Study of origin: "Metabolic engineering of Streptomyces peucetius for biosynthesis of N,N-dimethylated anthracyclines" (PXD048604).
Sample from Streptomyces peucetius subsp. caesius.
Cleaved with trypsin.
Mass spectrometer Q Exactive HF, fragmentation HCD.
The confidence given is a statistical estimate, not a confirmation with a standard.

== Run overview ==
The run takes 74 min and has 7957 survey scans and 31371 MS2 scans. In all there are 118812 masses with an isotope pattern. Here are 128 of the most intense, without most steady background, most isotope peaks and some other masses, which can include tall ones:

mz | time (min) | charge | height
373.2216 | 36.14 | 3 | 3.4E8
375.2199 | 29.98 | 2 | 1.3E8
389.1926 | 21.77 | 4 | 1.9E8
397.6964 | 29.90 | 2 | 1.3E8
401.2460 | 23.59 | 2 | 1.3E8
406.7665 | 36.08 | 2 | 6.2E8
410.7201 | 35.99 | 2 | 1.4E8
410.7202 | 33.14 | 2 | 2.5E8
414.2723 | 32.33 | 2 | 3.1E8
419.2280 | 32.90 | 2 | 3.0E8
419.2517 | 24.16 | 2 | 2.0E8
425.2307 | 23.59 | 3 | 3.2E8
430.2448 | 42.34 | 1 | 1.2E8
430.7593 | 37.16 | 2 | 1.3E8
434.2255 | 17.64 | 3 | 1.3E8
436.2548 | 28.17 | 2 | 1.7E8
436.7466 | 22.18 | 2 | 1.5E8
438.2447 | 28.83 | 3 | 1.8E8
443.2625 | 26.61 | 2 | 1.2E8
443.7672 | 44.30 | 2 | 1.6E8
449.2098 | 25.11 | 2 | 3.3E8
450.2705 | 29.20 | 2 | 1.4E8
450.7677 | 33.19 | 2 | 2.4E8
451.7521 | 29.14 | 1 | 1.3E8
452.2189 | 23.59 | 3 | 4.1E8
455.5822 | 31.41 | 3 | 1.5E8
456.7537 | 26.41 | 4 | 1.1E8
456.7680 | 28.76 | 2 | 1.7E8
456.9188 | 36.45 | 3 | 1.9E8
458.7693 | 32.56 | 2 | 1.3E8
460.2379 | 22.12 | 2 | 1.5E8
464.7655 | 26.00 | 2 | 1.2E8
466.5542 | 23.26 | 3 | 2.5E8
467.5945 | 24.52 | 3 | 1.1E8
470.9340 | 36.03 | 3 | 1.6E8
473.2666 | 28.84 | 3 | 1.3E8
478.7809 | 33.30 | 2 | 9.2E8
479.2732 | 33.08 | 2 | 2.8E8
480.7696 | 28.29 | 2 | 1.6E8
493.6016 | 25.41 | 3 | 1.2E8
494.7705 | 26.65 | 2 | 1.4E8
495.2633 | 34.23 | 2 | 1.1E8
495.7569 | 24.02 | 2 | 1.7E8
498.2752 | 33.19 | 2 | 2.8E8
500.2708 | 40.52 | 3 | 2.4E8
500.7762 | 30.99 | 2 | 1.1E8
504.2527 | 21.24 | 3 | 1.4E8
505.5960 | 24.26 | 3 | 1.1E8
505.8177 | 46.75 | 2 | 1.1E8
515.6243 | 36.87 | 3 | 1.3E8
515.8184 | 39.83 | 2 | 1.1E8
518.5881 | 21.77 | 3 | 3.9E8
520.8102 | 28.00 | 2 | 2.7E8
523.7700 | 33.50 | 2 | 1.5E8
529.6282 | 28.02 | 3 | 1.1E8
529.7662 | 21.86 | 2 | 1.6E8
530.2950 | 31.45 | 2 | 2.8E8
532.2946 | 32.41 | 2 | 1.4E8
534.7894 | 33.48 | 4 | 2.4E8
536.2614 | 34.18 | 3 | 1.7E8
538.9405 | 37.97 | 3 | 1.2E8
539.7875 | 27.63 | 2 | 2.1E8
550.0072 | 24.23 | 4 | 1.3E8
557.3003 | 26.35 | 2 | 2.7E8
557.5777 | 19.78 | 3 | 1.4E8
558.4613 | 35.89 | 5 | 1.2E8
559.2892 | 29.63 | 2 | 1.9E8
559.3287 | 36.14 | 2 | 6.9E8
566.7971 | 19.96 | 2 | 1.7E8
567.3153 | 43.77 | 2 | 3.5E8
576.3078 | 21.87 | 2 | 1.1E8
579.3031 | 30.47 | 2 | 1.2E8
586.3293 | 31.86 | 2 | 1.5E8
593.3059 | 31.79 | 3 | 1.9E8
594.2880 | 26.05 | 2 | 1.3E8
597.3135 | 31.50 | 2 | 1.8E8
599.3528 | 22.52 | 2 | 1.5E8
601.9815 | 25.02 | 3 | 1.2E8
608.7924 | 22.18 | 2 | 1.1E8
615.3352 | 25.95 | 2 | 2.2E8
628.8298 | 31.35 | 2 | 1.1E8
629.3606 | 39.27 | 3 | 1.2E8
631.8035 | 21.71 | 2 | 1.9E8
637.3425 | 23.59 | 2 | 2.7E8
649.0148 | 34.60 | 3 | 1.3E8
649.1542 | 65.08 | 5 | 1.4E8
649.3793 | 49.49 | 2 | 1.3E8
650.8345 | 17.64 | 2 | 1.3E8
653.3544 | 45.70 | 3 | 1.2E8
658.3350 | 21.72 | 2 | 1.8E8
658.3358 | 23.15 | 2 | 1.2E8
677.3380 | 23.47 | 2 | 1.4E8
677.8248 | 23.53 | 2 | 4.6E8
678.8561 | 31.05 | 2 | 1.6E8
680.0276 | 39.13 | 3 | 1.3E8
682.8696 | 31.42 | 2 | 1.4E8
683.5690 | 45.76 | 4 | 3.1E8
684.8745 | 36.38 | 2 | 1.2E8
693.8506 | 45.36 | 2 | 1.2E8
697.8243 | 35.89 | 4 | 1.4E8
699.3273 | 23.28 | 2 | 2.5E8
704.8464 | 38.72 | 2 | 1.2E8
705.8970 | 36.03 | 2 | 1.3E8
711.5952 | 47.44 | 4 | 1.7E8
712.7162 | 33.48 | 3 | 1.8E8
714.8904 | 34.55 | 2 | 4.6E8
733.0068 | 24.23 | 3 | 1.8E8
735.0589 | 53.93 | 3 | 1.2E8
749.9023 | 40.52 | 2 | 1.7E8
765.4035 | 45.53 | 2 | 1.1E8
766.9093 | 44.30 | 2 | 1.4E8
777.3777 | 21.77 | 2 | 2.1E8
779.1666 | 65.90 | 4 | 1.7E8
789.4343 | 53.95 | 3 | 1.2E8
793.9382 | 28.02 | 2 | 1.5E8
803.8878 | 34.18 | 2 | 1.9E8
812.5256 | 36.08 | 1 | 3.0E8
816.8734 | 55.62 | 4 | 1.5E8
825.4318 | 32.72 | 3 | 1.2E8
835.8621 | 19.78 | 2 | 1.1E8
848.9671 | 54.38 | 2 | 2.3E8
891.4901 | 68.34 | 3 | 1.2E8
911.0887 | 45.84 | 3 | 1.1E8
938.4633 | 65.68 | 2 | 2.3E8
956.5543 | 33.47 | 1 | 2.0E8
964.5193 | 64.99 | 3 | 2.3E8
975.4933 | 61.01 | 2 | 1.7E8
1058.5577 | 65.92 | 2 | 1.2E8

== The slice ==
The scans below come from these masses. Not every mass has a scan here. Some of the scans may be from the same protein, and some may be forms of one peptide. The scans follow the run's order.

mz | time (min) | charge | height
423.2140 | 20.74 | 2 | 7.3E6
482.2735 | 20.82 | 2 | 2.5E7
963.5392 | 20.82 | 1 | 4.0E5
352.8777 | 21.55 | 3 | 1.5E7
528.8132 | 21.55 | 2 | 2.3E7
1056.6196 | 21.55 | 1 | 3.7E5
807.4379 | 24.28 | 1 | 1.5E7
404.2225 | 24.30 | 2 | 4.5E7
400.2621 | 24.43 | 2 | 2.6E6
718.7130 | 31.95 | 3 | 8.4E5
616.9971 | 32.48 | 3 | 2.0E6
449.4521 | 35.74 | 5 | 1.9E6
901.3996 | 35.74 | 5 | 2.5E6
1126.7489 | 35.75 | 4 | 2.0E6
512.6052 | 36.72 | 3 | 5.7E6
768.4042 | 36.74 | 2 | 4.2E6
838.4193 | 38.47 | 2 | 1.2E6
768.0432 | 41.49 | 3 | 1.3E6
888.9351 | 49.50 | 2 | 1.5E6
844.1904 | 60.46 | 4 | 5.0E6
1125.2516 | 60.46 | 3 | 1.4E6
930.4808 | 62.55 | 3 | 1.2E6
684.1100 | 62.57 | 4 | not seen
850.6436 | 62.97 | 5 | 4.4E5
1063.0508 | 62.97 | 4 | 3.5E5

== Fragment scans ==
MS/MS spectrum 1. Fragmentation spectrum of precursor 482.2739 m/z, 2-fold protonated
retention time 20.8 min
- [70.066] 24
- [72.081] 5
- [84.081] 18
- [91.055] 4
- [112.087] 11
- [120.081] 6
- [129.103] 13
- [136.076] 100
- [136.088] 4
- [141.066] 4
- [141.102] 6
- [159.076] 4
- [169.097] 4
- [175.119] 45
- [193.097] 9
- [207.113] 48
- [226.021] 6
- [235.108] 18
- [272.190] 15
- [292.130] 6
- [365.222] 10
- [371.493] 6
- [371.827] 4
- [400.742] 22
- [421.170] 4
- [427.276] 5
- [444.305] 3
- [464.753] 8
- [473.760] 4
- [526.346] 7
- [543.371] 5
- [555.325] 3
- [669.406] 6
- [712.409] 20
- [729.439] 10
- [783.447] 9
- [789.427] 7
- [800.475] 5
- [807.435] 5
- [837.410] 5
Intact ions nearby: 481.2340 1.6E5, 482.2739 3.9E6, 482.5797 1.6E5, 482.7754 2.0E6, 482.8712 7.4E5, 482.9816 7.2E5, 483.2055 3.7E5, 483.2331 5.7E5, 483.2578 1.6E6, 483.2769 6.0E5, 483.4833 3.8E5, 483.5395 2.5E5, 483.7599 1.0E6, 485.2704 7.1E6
Peak assignments: 72.081 is imm. V, 112.087 is imm. R-NH3, 136.076 is imm. Y, 175.119 is y1, 207.113 is a2, 235.108 is b2, 272.190 is y4++, 292.130 is b3, 365.222 is y6++, 400.742 is y7++, 421.170 is b4, 427.276 is y3-NH3, 444.305 is y3, 473.760 is p-NH3++, 526.346 is y4-NH3, 543.371 is y4, 712.409 is y6-NH3, 729.439 is y6, 783.447 is y7-NH3, 789.427 is b7, 800.475 is y7
Proposed peptides:
1) YAGEVIRR (prob. 99%)
Source protein: Large ribosomal subunit protein uL6 (rplF, A0ABY6IA43)

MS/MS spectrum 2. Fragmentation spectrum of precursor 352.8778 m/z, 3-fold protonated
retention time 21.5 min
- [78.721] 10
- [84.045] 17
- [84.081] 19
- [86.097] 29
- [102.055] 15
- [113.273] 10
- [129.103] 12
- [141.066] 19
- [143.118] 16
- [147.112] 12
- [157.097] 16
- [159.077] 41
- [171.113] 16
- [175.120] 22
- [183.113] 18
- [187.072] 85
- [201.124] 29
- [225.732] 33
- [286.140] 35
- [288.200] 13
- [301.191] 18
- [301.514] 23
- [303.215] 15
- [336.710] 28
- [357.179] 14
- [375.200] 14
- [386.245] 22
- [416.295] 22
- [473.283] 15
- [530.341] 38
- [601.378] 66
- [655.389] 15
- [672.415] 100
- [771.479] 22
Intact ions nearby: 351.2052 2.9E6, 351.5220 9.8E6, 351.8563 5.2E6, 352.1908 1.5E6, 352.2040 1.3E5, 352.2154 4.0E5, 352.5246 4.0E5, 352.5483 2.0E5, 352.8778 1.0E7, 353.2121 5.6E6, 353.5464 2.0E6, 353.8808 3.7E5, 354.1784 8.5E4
Peak assignments: 84.045 is imm. E-H2O, 84.081 is imm. K-NH3, 86.097 is imm. L/I, 102.055 is imm. E, 129.103 is a2, 143.118 is internal-VA-CO, 147.112 is y1, 157.097 is b2, 159.077 is internal-GE-CO, 171.113 is internal-VA, 187.072 is internal-GE, 286.140 is b3, 301.191 is y5++, 303.215 is y2, 336.710 is y6++, 357.179 is internal-GEVA, 386.245 is y7++, 416.295 is y3, 530.341 is y4, 601.378 is y5, 655.389 is y6-NH3, 672.415 is y6, 771.479 is y7
Proposed peptides:
1) VGEVAANIRK (prob. 99%)
Source protein: Large ribosomal subunit protein uL6 (rplF, A0ABY6IA43)

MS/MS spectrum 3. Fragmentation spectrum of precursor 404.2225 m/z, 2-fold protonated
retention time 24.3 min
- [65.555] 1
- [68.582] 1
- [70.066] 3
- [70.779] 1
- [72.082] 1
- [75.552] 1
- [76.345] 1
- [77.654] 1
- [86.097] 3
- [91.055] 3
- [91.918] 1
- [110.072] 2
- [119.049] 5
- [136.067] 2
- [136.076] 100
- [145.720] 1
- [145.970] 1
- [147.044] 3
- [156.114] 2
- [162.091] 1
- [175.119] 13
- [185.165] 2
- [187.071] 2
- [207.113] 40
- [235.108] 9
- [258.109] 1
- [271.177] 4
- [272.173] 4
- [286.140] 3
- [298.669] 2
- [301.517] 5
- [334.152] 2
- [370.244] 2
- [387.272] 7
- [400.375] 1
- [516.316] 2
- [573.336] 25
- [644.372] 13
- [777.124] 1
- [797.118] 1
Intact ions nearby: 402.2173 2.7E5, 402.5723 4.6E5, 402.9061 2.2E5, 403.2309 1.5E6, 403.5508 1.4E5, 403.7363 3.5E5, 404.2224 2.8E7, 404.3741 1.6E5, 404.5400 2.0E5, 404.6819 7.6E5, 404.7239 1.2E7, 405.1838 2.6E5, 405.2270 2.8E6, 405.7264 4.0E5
Relative to scan 1, this peptide measures about 156.10 Da lighter. Recurring here: scan 1's b2 and y1. Moved by the same mass: that scan's y4 to 387.272 (y3 here), y6 to 573.336 (y5 here), y7 to 644.372 (y6 here).
Peak assignments: 72.082 is imm. V, 86.097 is imm. L/I, 136.076 is imm. Y, 175.119 is y1, 187.071 is internal-GE, 207.113 is a2, 235.108 is b2, 258.109 is internal-AGE, 271.177 is y2-NH3, 286.140 is internal-GEV, 370.244 is y3-NH3, 387.272 is y3, 516.316 is y4, 573.336 is y5, 644.372 is y6
Proposed peptides:
1) YAGEVIR (prob. 98%)
Source protein: Large ribosomal subunit protein uL6 (rplF, A0ABY6IA43)

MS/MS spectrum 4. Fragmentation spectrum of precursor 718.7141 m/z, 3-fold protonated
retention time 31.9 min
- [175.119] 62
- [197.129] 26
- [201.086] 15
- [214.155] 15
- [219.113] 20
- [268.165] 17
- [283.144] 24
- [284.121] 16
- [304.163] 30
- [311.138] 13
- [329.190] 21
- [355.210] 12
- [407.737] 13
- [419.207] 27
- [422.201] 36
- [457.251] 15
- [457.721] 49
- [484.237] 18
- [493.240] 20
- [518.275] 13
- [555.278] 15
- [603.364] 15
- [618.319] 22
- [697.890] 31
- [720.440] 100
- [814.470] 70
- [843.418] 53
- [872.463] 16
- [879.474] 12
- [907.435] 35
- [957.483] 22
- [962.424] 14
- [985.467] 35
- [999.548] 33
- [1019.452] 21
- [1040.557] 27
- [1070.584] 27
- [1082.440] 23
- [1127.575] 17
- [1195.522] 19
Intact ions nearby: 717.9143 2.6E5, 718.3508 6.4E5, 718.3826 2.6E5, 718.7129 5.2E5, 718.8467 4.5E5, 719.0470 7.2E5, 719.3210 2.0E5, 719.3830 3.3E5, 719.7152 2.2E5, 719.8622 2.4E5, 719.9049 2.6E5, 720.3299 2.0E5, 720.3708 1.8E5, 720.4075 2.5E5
Peak assignments: 407.737 is y8++, 422.201 is b8++, 457.721 is b9++, 484.237 is b10-H2O++, 493.240 is b10++, 555.278 is internal-PGETVA, 814.470 is y8, 985.467 is b10, 999.548 is y10, 1070.584 is y11
Proposed peptides:
1) QRETAGAEAAVAGQPGETVAIK (prob. 90%)
Source protein: non-specific serine/threonine protein kinase (OGH68_13540, A0ABY6I5Y5)

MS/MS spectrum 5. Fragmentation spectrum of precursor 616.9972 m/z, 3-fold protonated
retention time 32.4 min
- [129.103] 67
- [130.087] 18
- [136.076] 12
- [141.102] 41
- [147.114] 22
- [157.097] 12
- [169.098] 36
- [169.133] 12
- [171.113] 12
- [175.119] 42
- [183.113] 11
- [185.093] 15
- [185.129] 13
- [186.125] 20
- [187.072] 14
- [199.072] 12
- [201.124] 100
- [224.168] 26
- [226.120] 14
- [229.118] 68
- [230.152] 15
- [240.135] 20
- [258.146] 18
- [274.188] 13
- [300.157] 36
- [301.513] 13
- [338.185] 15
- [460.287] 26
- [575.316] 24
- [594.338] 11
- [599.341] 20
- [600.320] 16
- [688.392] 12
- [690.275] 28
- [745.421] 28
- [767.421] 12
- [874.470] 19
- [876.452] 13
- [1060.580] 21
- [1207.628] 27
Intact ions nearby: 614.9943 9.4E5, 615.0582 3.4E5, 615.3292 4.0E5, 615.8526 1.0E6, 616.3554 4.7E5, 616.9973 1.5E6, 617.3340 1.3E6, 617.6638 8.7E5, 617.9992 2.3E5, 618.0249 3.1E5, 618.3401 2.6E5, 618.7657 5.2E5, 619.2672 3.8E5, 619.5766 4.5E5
Peak assignments: 129.103 is y1-H2O, 130.087 is y1-NH3, 147.114 is y1, 157.097 is internal-SP-CO, 171.113 is internal-GI, 185.093 is internal-SP, 187.072 is internal-EG, 201.124 is a2, 229.118 is b2, 230.152 is internal-TK, 258.146 is y2-NH3, 300.157 is internal-EGI, 460.287 is y3, 575.316 is y4, 688.392 is y5, 745.421 is y6, 767.421 is y13++, 874.470 is y7, 876.452 is b8, 1060.580 is y9, 1207.628 is y10
Proposed peptides:
1) VESPTKFSVEGIDK(+57.02)QK (prob. 75%)
Source protein: Large ribosomal subunit protein uL6 (rplF, A0ABY6IA43), if the peptide is right

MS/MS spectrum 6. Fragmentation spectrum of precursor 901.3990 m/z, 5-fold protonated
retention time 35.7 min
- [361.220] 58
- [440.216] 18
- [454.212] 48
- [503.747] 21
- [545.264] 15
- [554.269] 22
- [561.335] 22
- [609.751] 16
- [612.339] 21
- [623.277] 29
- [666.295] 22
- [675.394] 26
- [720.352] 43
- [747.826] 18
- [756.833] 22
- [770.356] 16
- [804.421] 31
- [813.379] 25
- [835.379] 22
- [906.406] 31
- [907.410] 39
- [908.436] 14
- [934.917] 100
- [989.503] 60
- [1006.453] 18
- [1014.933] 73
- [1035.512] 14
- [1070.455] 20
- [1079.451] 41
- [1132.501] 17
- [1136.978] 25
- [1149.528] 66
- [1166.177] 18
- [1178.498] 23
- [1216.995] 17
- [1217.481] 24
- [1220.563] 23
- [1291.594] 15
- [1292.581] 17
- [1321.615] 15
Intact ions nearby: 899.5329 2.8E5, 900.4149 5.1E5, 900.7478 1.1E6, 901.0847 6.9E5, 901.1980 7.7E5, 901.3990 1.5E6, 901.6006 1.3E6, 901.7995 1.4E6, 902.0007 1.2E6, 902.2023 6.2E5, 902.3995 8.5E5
Peak assignments: 454.212 is b8++, 503.747 is b9++, 545.264 is b10-H2O++, 554.269 is b10++, 612.339 is internal-PKTEGV, 623.277 is b6, 666.295 is y11-H2O++, 720.352 is y6, 747.826 is y12-H2O++, 756.833 is y12++, 770.356 is b7, 813.379 is y13++, 835.379 is y7, 906.406 is y15++, 907.410 is b8, 934.917 is y16++, 1014.933 is y17++, 1035.512 is b19++, 1070.455 is y18-H2O++, 1079.451 is y18++, 1132.501 is y29+++, 1136.978 is y19++, 1166.177 is y30+++, 1216.995 is y20++
Proposed peptides:
1) NNSAHVFHVTYTSPKTEGVC(+57.02)DEC(+57.02)GGELYQRDDDSEETVR as its M+1 isotope (prob. 90%)

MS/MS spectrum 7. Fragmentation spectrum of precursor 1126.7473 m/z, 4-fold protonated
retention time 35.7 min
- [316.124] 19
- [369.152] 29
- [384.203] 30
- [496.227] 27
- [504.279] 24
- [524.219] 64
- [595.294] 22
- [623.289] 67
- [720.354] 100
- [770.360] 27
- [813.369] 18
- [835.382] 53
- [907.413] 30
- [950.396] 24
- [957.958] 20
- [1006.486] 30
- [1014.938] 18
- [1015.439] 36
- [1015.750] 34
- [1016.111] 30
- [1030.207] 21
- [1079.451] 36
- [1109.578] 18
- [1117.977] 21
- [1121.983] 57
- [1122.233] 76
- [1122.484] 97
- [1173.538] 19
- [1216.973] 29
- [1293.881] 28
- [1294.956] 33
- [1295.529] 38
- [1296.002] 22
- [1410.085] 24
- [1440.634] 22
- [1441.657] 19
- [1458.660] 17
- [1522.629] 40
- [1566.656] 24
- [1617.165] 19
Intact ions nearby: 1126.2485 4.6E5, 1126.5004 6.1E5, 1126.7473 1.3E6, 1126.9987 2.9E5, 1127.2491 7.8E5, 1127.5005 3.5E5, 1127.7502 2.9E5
Peak assignments: 316.124 is b3, 369.152 is b4-H2O, 384.203 is internal-HVF, 496.227 is a5, 504.279 is y4, 524.219 is b5, 595.294 is a6, 623.289 is b6, 720.354 is y6, 770.360 is b7, 813.369 is y13++, 835.382 is y7, 907.413 is b8, 950.396 is y8, 1006.486 is b9, 1014.938 is y17++, 1015.439 is y26+++, 1079.451 is y18++, 1121.983 is p-NH3++++, 1122.233 is p-NH3++++ isotope, 1122.484 is p-NH3++++ 2nd isotope, 1216.973 is y20++, 1293.881 is y33+++, 1410.085 is y24++, 1441.657 is b13-NH3, 1458.660 is b13, 1522.629 is y26++
Proposed peptides:
1) NNSAHVFHVTYTSPKTEGVC(+57.02)DEC(+57.02)GGELYQRDDDSEETVR as its M+2 isotope (prob. 90%)

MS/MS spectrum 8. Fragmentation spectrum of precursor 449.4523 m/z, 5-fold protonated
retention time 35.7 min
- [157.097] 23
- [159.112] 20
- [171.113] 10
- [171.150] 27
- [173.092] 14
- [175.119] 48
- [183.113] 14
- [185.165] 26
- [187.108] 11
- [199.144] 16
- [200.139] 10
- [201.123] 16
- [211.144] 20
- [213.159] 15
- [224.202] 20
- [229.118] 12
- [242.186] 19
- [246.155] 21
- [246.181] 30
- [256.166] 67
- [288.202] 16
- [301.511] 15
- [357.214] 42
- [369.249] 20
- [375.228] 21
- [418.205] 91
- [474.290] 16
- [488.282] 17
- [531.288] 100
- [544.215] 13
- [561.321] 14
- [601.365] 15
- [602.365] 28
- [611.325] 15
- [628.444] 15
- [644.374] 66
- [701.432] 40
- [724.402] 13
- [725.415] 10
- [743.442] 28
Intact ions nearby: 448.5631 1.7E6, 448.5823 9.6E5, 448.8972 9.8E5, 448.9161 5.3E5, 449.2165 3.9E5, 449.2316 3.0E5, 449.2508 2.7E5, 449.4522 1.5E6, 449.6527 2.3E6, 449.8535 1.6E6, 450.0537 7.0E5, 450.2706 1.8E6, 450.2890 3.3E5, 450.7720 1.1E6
Peak assignments: none
Proposed peptides: unidentified

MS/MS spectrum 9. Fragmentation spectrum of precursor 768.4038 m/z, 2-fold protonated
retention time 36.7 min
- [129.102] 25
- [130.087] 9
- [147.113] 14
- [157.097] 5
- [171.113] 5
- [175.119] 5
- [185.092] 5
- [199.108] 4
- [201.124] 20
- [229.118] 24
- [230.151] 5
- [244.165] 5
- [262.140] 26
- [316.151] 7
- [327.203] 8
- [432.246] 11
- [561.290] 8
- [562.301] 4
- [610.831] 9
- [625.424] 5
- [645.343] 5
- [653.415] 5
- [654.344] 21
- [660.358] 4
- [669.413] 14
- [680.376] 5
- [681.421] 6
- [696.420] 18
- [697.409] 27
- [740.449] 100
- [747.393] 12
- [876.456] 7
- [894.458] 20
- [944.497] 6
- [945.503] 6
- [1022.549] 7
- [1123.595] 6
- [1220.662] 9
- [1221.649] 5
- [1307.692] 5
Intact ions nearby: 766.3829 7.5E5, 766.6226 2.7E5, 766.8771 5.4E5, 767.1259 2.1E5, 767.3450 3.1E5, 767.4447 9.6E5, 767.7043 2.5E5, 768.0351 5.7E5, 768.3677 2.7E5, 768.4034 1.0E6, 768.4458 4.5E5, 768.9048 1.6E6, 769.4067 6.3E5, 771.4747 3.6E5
Peak assignments: 129.102 is y1-H2O, 130.087 is y1-NH3, 147.113 is y1, 157.097 is internal-SP-CO, 171.113 is internal-GI, 185.092 is internal-SP, 199.108 is internal-PT, 201.124 is a2, 229.118 is b2, 230.151 is internal-TK, 262.140 is y2, 316.151 is b3, 327.203 is internal-PTK, 432.246 is y4, 561.290 is y5, 562.301 is y10++, 610.831 is y11++, 645.343 is y12-H2O++, 654.344 is y12++, 660.358 is y6, 747.393 is y7, 876.456 is b8, 894.458 is y8, 1022.549 is y9, 1123.595 is y10, 1220.662 is y11, 1307.692 is y12
Proposed peptides:
1) VESPTKFSVEGIDK (prob. 99%)
Source protein: Large ribosomal subunit protein uL6 (rplF, A0ABY6IA43)

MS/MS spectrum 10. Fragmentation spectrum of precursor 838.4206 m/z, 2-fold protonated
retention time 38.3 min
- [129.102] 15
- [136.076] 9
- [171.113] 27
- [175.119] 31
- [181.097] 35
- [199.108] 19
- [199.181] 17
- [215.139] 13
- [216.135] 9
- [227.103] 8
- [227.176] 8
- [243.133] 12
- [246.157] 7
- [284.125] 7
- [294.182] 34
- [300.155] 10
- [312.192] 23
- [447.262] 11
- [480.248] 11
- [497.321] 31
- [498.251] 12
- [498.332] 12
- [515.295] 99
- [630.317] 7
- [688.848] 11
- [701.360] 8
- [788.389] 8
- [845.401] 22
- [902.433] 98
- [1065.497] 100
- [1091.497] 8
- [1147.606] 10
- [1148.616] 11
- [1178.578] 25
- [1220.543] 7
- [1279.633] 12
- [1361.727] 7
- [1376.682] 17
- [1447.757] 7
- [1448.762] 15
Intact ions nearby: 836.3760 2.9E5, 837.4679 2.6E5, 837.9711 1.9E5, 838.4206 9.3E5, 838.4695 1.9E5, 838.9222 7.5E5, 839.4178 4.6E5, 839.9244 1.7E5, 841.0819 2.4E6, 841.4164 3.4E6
Peak assignments: 136.076 is imm. Y, 171.113 is b2, 175.119 is y1, 181.097 is internal-PT-H2O, 199.108 is internal-PT, 215.139 is internal-TL, 227.103 is internal-EP, 284.125 is internal-GEP, 294.182 is internal-PTL-H2O, 300.155 is b3, 312.192 is internal-PTL, 480.248 is b5-H2O, 498.251 is b5, 515.295 is y5, 630.317 is y6, 688.848 is y14++, 701.360 is y7, 788.389 is y8, 902.433 is y10, 1065.497 is y11, 1178.578 is y12, 1279.633 is y13, 1376.682 is y14
Proposed peptides:
1) IGEPTLYGGSADGPSVR (prob. 99%)

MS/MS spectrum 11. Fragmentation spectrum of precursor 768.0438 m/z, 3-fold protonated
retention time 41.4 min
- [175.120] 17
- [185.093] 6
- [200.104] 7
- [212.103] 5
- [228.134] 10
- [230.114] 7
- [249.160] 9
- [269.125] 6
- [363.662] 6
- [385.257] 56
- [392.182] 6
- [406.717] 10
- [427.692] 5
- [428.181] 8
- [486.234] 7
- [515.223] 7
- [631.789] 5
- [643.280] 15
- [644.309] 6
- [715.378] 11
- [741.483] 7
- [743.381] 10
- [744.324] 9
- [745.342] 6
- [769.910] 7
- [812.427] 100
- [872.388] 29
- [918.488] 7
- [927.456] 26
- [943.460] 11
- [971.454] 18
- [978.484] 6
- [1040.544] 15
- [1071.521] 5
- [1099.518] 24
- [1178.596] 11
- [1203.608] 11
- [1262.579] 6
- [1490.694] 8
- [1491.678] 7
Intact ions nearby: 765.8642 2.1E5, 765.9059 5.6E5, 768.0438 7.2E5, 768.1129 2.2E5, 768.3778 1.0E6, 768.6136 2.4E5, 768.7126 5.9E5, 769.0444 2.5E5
Peak assignments: 175.120 is y1, 185.093 is internal-PS, 212.103 is internal-QT-H2O, 228.134 is internal-QV, 230.114 is internal-QT, 363.662 is b6-H2O++, 385.257 is y3, 392.182 is internal-YLD, 406.717 is y7++, 427.692 is b7-H2O++, 428.181 is b7-NH3++, 486.234 is b8++, 515.223 is b4, 631.789 is b10++, 643.280 is b5, 715.378 is y6, 744.324 is b6, 812.427 is y7, 872.388 is b7, 927.456 is y8, 943.460 is a8, 971.454 is b8, 1040.544 is y9, 1071.521 is a9, 1099.518 is b9, 1203.608 is y10, 1262.579 is b10, 1490.694 is b12
Proposed peptides:
1) DRNEQTQVQYLDPSQDPLR (prob. 99%)
Source protein: non-specific serine/threonine protein kinase (OGH68_13540, A0ABY6I5Y5)

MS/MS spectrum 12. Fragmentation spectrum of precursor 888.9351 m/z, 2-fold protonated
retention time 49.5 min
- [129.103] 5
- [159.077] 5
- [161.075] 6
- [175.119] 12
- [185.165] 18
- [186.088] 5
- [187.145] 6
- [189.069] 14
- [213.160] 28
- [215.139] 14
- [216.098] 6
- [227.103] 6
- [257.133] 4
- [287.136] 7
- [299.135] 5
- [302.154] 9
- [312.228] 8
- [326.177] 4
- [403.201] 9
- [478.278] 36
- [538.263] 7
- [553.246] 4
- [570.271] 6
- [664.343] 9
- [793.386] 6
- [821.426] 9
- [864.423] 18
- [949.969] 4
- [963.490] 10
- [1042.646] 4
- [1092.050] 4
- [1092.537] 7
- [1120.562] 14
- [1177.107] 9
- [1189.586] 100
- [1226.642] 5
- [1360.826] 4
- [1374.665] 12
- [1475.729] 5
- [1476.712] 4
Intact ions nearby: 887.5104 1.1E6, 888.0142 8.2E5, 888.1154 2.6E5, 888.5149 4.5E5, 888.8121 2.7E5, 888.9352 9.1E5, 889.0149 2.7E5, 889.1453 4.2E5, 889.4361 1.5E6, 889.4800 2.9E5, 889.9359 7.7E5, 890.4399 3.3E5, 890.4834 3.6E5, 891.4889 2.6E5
Peak assignments: 159.077 is internal-TG, 161.075 is a2, 175.119 is y1, 186.088 is internal-GQ, 187.145 is internal-LT-CO, 189.069 is b2, 215.139 is internal-LT, 227.103 is internal-PE, 287.136 is internal-TGQ, 302.154 is b3, 403.201 is b4, 478.278 is y4, 570.271 is b6-H2O, 664.343 is y6, 793.386 is y7, 864.423 is y8, 963.490 is y9, 1092.537 is y10, 1189.586 is y11, 1374.665 is y13
Proposed peptides:
1) GMLTGQPEVAEADGVFR (prob. 99%)

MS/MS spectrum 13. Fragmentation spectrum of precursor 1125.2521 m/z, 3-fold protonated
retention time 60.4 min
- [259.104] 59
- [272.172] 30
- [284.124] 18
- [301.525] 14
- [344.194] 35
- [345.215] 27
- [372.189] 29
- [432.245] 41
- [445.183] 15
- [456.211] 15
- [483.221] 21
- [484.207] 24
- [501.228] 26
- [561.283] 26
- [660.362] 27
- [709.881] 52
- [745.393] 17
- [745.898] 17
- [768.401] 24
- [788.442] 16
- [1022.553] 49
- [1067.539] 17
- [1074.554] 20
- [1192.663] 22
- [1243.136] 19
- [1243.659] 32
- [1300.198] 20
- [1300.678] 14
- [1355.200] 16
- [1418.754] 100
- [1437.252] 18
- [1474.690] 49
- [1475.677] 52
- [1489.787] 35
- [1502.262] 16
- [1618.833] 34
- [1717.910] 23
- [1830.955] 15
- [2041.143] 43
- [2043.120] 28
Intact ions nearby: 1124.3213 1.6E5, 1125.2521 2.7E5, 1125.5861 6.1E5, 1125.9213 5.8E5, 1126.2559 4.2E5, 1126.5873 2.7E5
Peak assignments: 259.104 is b3, 284.124 is internal-PEG, 344.194 is a4, 345.215 is y3, 372.189 is b4, 432.245 is y4, 445.183 is internal-GYSH, 483.221 is b5-H2O, 484.207 is b5-NH3, 501.228 is b5, 561.283 is y5, 660.362 is y6, 709.881 is y13++, 745.393 is y14++, 745.898 is y14++ isotope, 788.442 is y7, 1022.553 is y9, 1192.663 is y11, 1243.136 is y23++, 1355.200 is y25-NH3++, 1418.754 is y13, 1437.252 is y26++, 1489.787 is y14, 1618.833 is y15, 1717.910 is y16, 1830.955 is y17, 2041.143 is y19
Proposed peptides:
1) GSNLEFQLGYSHPILVEAPEGISFKVESPTK (prob. 99%)
Source protein: Large ribosomal subunit protein uL6 (rplF, A0ABY6IA43)

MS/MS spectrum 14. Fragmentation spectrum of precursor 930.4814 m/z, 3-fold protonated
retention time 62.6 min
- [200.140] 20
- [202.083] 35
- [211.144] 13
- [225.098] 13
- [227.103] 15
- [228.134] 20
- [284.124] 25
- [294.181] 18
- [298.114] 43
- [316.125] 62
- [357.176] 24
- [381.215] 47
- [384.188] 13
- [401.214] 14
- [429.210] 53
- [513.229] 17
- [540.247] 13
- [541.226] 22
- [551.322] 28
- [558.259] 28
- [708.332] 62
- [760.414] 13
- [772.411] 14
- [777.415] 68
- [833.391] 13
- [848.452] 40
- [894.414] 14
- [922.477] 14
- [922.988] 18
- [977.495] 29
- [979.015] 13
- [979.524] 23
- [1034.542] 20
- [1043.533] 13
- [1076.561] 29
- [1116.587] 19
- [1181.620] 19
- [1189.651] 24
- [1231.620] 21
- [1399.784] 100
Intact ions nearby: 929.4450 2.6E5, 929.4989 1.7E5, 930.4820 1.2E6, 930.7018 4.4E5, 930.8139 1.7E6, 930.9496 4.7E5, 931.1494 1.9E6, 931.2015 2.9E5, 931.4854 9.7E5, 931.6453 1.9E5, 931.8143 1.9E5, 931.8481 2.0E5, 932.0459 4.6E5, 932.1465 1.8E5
Peak assignments: 200.140 is internal-NL-CO, 202.083 is b2, 211.144 is internal-PI, 225.098 is internal-SH, 227.103 is internal-PE, 228.134 is internal-NL, 284.124 is internal-PEG, 294.181 is y2, 298.114 is b3-H2O, 316.125 is b3, 357.176 is internal-NLE, 381.215 is y3, 401.214 is a4, 429.210 is b4, 540.247 is b5-H2O, 541.226 is b5-NH3, 551.322 is y5, 558.259 is b5, 760.414 is y14-NH3++, 777.415 is y7, 833.391 is b7, 848.452 is y8, 922.477 is y17++, 977.495 is y9, 979.015 is y18++, 979.524 is y18++ isotope, 1034.542 is y19-NH3++, 1076.561 is y10, 1116.587 is y20++, 1189.651 is y11, 1399.784 is y13
Proposed peptides:
1) (+57.02)-GSNLEFQLGYSHPILVEAPEGISFK (prob. 70%)
Source protein: Large ribosomal subunit protein uL6 (rplF, A0ABY6IA43), if the peptide is right

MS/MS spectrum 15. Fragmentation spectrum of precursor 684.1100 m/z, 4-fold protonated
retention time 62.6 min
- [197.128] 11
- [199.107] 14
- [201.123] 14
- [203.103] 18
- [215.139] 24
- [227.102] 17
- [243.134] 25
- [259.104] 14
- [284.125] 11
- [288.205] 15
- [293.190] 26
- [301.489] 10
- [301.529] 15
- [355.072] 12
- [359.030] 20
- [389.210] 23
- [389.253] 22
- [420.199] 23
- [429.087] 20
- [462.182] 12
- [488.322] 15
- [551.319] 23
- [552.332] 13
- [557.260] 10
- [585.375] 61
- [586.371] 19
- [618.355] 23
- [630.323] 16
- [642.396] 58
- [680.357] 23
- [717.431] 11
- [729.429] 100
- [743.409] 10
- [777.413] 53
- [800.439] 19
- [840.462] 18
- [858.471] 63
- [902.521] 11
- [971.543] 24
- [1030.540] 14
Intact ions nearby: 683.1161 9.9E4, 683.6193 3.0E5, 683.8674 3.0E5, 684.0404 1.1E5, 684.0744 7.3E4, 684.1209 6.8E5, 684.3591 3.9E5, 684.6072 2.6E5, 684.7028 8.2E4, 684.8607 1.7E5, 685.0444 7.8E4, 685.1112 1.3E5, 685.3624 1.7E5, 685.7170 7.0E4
Peak assignments: 259.104 is b3, 389.210 is y7++, 551.319 is y5, 680.357 is y6, 777.413 is y7
Proposed peptides:
1) GSNLEFQLGYSHPILVEAPEGISFK as its M+1 isotope (prob. 60%)
Source protein: Large ribosomal subunit protein uL6 (rplF, A0ABY6IA43), if the peptide is right

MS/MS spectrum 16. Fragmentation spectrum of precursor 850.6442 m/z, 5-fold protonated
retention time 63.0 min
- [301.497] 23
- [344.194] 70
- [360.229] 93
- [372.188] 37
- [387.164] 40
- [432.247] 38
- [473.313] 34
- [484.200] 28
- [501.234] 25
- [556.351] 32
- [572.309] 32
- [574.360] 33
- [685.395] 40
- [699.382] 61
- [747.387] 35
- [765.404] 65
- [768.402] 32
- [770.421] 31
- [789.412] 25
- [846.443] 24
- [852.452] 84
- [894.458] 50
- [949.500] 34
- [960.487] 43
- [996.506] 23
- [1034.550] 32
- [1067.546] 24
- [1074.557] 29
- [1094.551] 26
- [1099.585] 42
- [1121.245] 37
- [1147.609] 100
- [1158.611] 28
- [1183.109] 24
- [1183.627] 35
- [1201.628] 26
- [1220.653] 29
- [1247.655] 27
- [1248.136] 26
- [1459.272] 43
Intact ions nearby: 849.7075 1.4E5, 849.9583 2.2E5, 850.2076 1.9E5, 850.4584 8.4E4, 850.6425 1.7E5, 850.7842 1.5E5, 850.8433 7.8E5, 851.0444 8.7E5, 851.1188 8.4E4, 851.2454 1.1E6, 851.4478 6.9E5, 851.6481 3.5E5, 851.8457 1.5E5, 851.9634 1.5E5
Against scan 13, this peptide measures about 875.45 Da heavier. Recurring here: scan 13's b4 and b5. Shifted by that mass, divided by the ion's charge: scan 13's y3 to 1220.653 (y11 here), y13++ to 1147.609 (y21++ here), y14++ to 1183.109 (y22++ here).
Peak assignments: 344.194 is a4, 372.188 is b4, 432.247 is y4, 484.200 is b5-NH3, 501.234 is b5, 747.387 is y7, 765.404 is y21+++, 768.402 is y14++, 894.458 is y8, 949.500 is y17++, 1034.550 is y19++, 1147.609 is y21++, 1158.611 is y32+++, 1183.109 is y22++, 1220.653 is y11, 1247.655 is y23++
Proposed peptides:
1) GSNLEFQLGYSHPILVEAPEGISFKVESPTKFSVEGIDK (prob. 90%)
Source protein: Large ribosomal subunit protein uL6 (rplF, A0ABY6IA43)

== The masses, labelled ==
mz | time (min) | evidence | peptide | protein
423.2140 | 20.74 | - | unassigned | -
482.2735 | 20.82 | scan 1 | YAGEVIRR | rplF
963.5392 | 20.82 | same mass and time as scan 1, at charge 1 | YAGEVIRR | rplF
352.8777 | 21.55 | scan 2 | VGEVAANIRK | rplF
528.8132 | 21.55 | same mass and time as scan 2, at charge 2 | VGEVAANIRK | rplF
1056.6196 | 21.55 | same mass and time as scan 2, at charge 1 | VGEVAANIRK | rplF
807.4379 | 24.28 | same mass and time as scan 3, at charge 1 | YAGEVIR | rplF
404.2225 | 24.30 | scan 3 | YAGEVIR | rplF
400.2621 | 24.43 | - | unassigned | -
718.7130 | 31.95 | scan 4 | QRETAGAEAAVAGQPGETVAIK | non-specific serine/threonine protein kinase (A0ABY6I5Y5)
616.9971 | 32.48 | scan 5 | VESPTKFSVEGIDK(+57.02)QK (uncertain) | rplF, if the peptide is right
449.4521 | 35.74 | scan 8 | unassigned | -
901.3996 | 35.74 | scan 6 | NNSAHVFHVTYTSPKTEGVC(+57.02)DEC(+57.02)GGELYQRDDDSEETVR as its M+1 isotope | -
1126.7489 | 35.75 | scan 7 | NNSAHVFHVTYTSPKTEGVC(+57.02)DEC(+57.02)GGELYQRDDDSEETVR as its M+2 isotope | -
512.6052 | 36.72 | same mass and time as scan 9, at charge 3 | VESPTKFSVEGIDK | rplF
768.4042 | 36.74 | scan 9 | VESPTKFSVEGIDK | rplF
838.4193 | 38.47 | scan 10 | IGEPTLYGGSADGPSVR | -
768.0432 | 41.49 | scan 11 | DRNEQTQVQYLDPSQDPLR | non-specific serine/threonine protein kinase (A0ABY6I5Y5)
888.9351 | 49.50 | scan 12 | GMLTGQPEVAEADGVFR | -
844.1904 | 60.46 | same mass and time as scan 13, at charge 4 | GSNLEFQLGYSHPILVEAPEGISFKVESPTK | rplF
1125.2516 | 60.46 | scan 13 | GSNLEFQLGYSHPILVEAPEGISFKVESPTK | rplF
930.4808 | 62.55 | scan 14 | (+57.02)-GSNLEFQLGYSHPILVEAPEGISFK (uncertain) | rplF, if the peptide is right
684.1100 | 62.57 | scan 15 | GSNLEFQLGYSHPILVEAPEGISFK as its M+1 isotope (uncertain) | rplF, if the peptide is right
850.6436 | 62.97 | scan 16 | GSNLEFQLGYSHPILVEAPEGISFKVESPTKFSVEGIDK | rplF
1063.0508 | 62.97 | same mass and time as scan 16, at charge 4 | GSNLEFQLGYSHPILVEAPEGISFKVESPTKFSVEGIDK | rplF

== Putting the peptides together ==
- Scans 1, 2, 3, 9, 13 and 16: 6 peptides of Large ribosomal subunit protein uL6 (rplF, A0ABY6IA43). These scans cover residues 101-139, 142-151 and 165-172 of its 179 residues. Scans 5, 14 and 15 may belong here too.
- Scans 4 and 11: 2 peptides of non-specific serine/threonine protein kinase (OGH68_13540, A0ABY6I5Y5). These scans cover residues 27-48 and 384-402 of its 549 residues.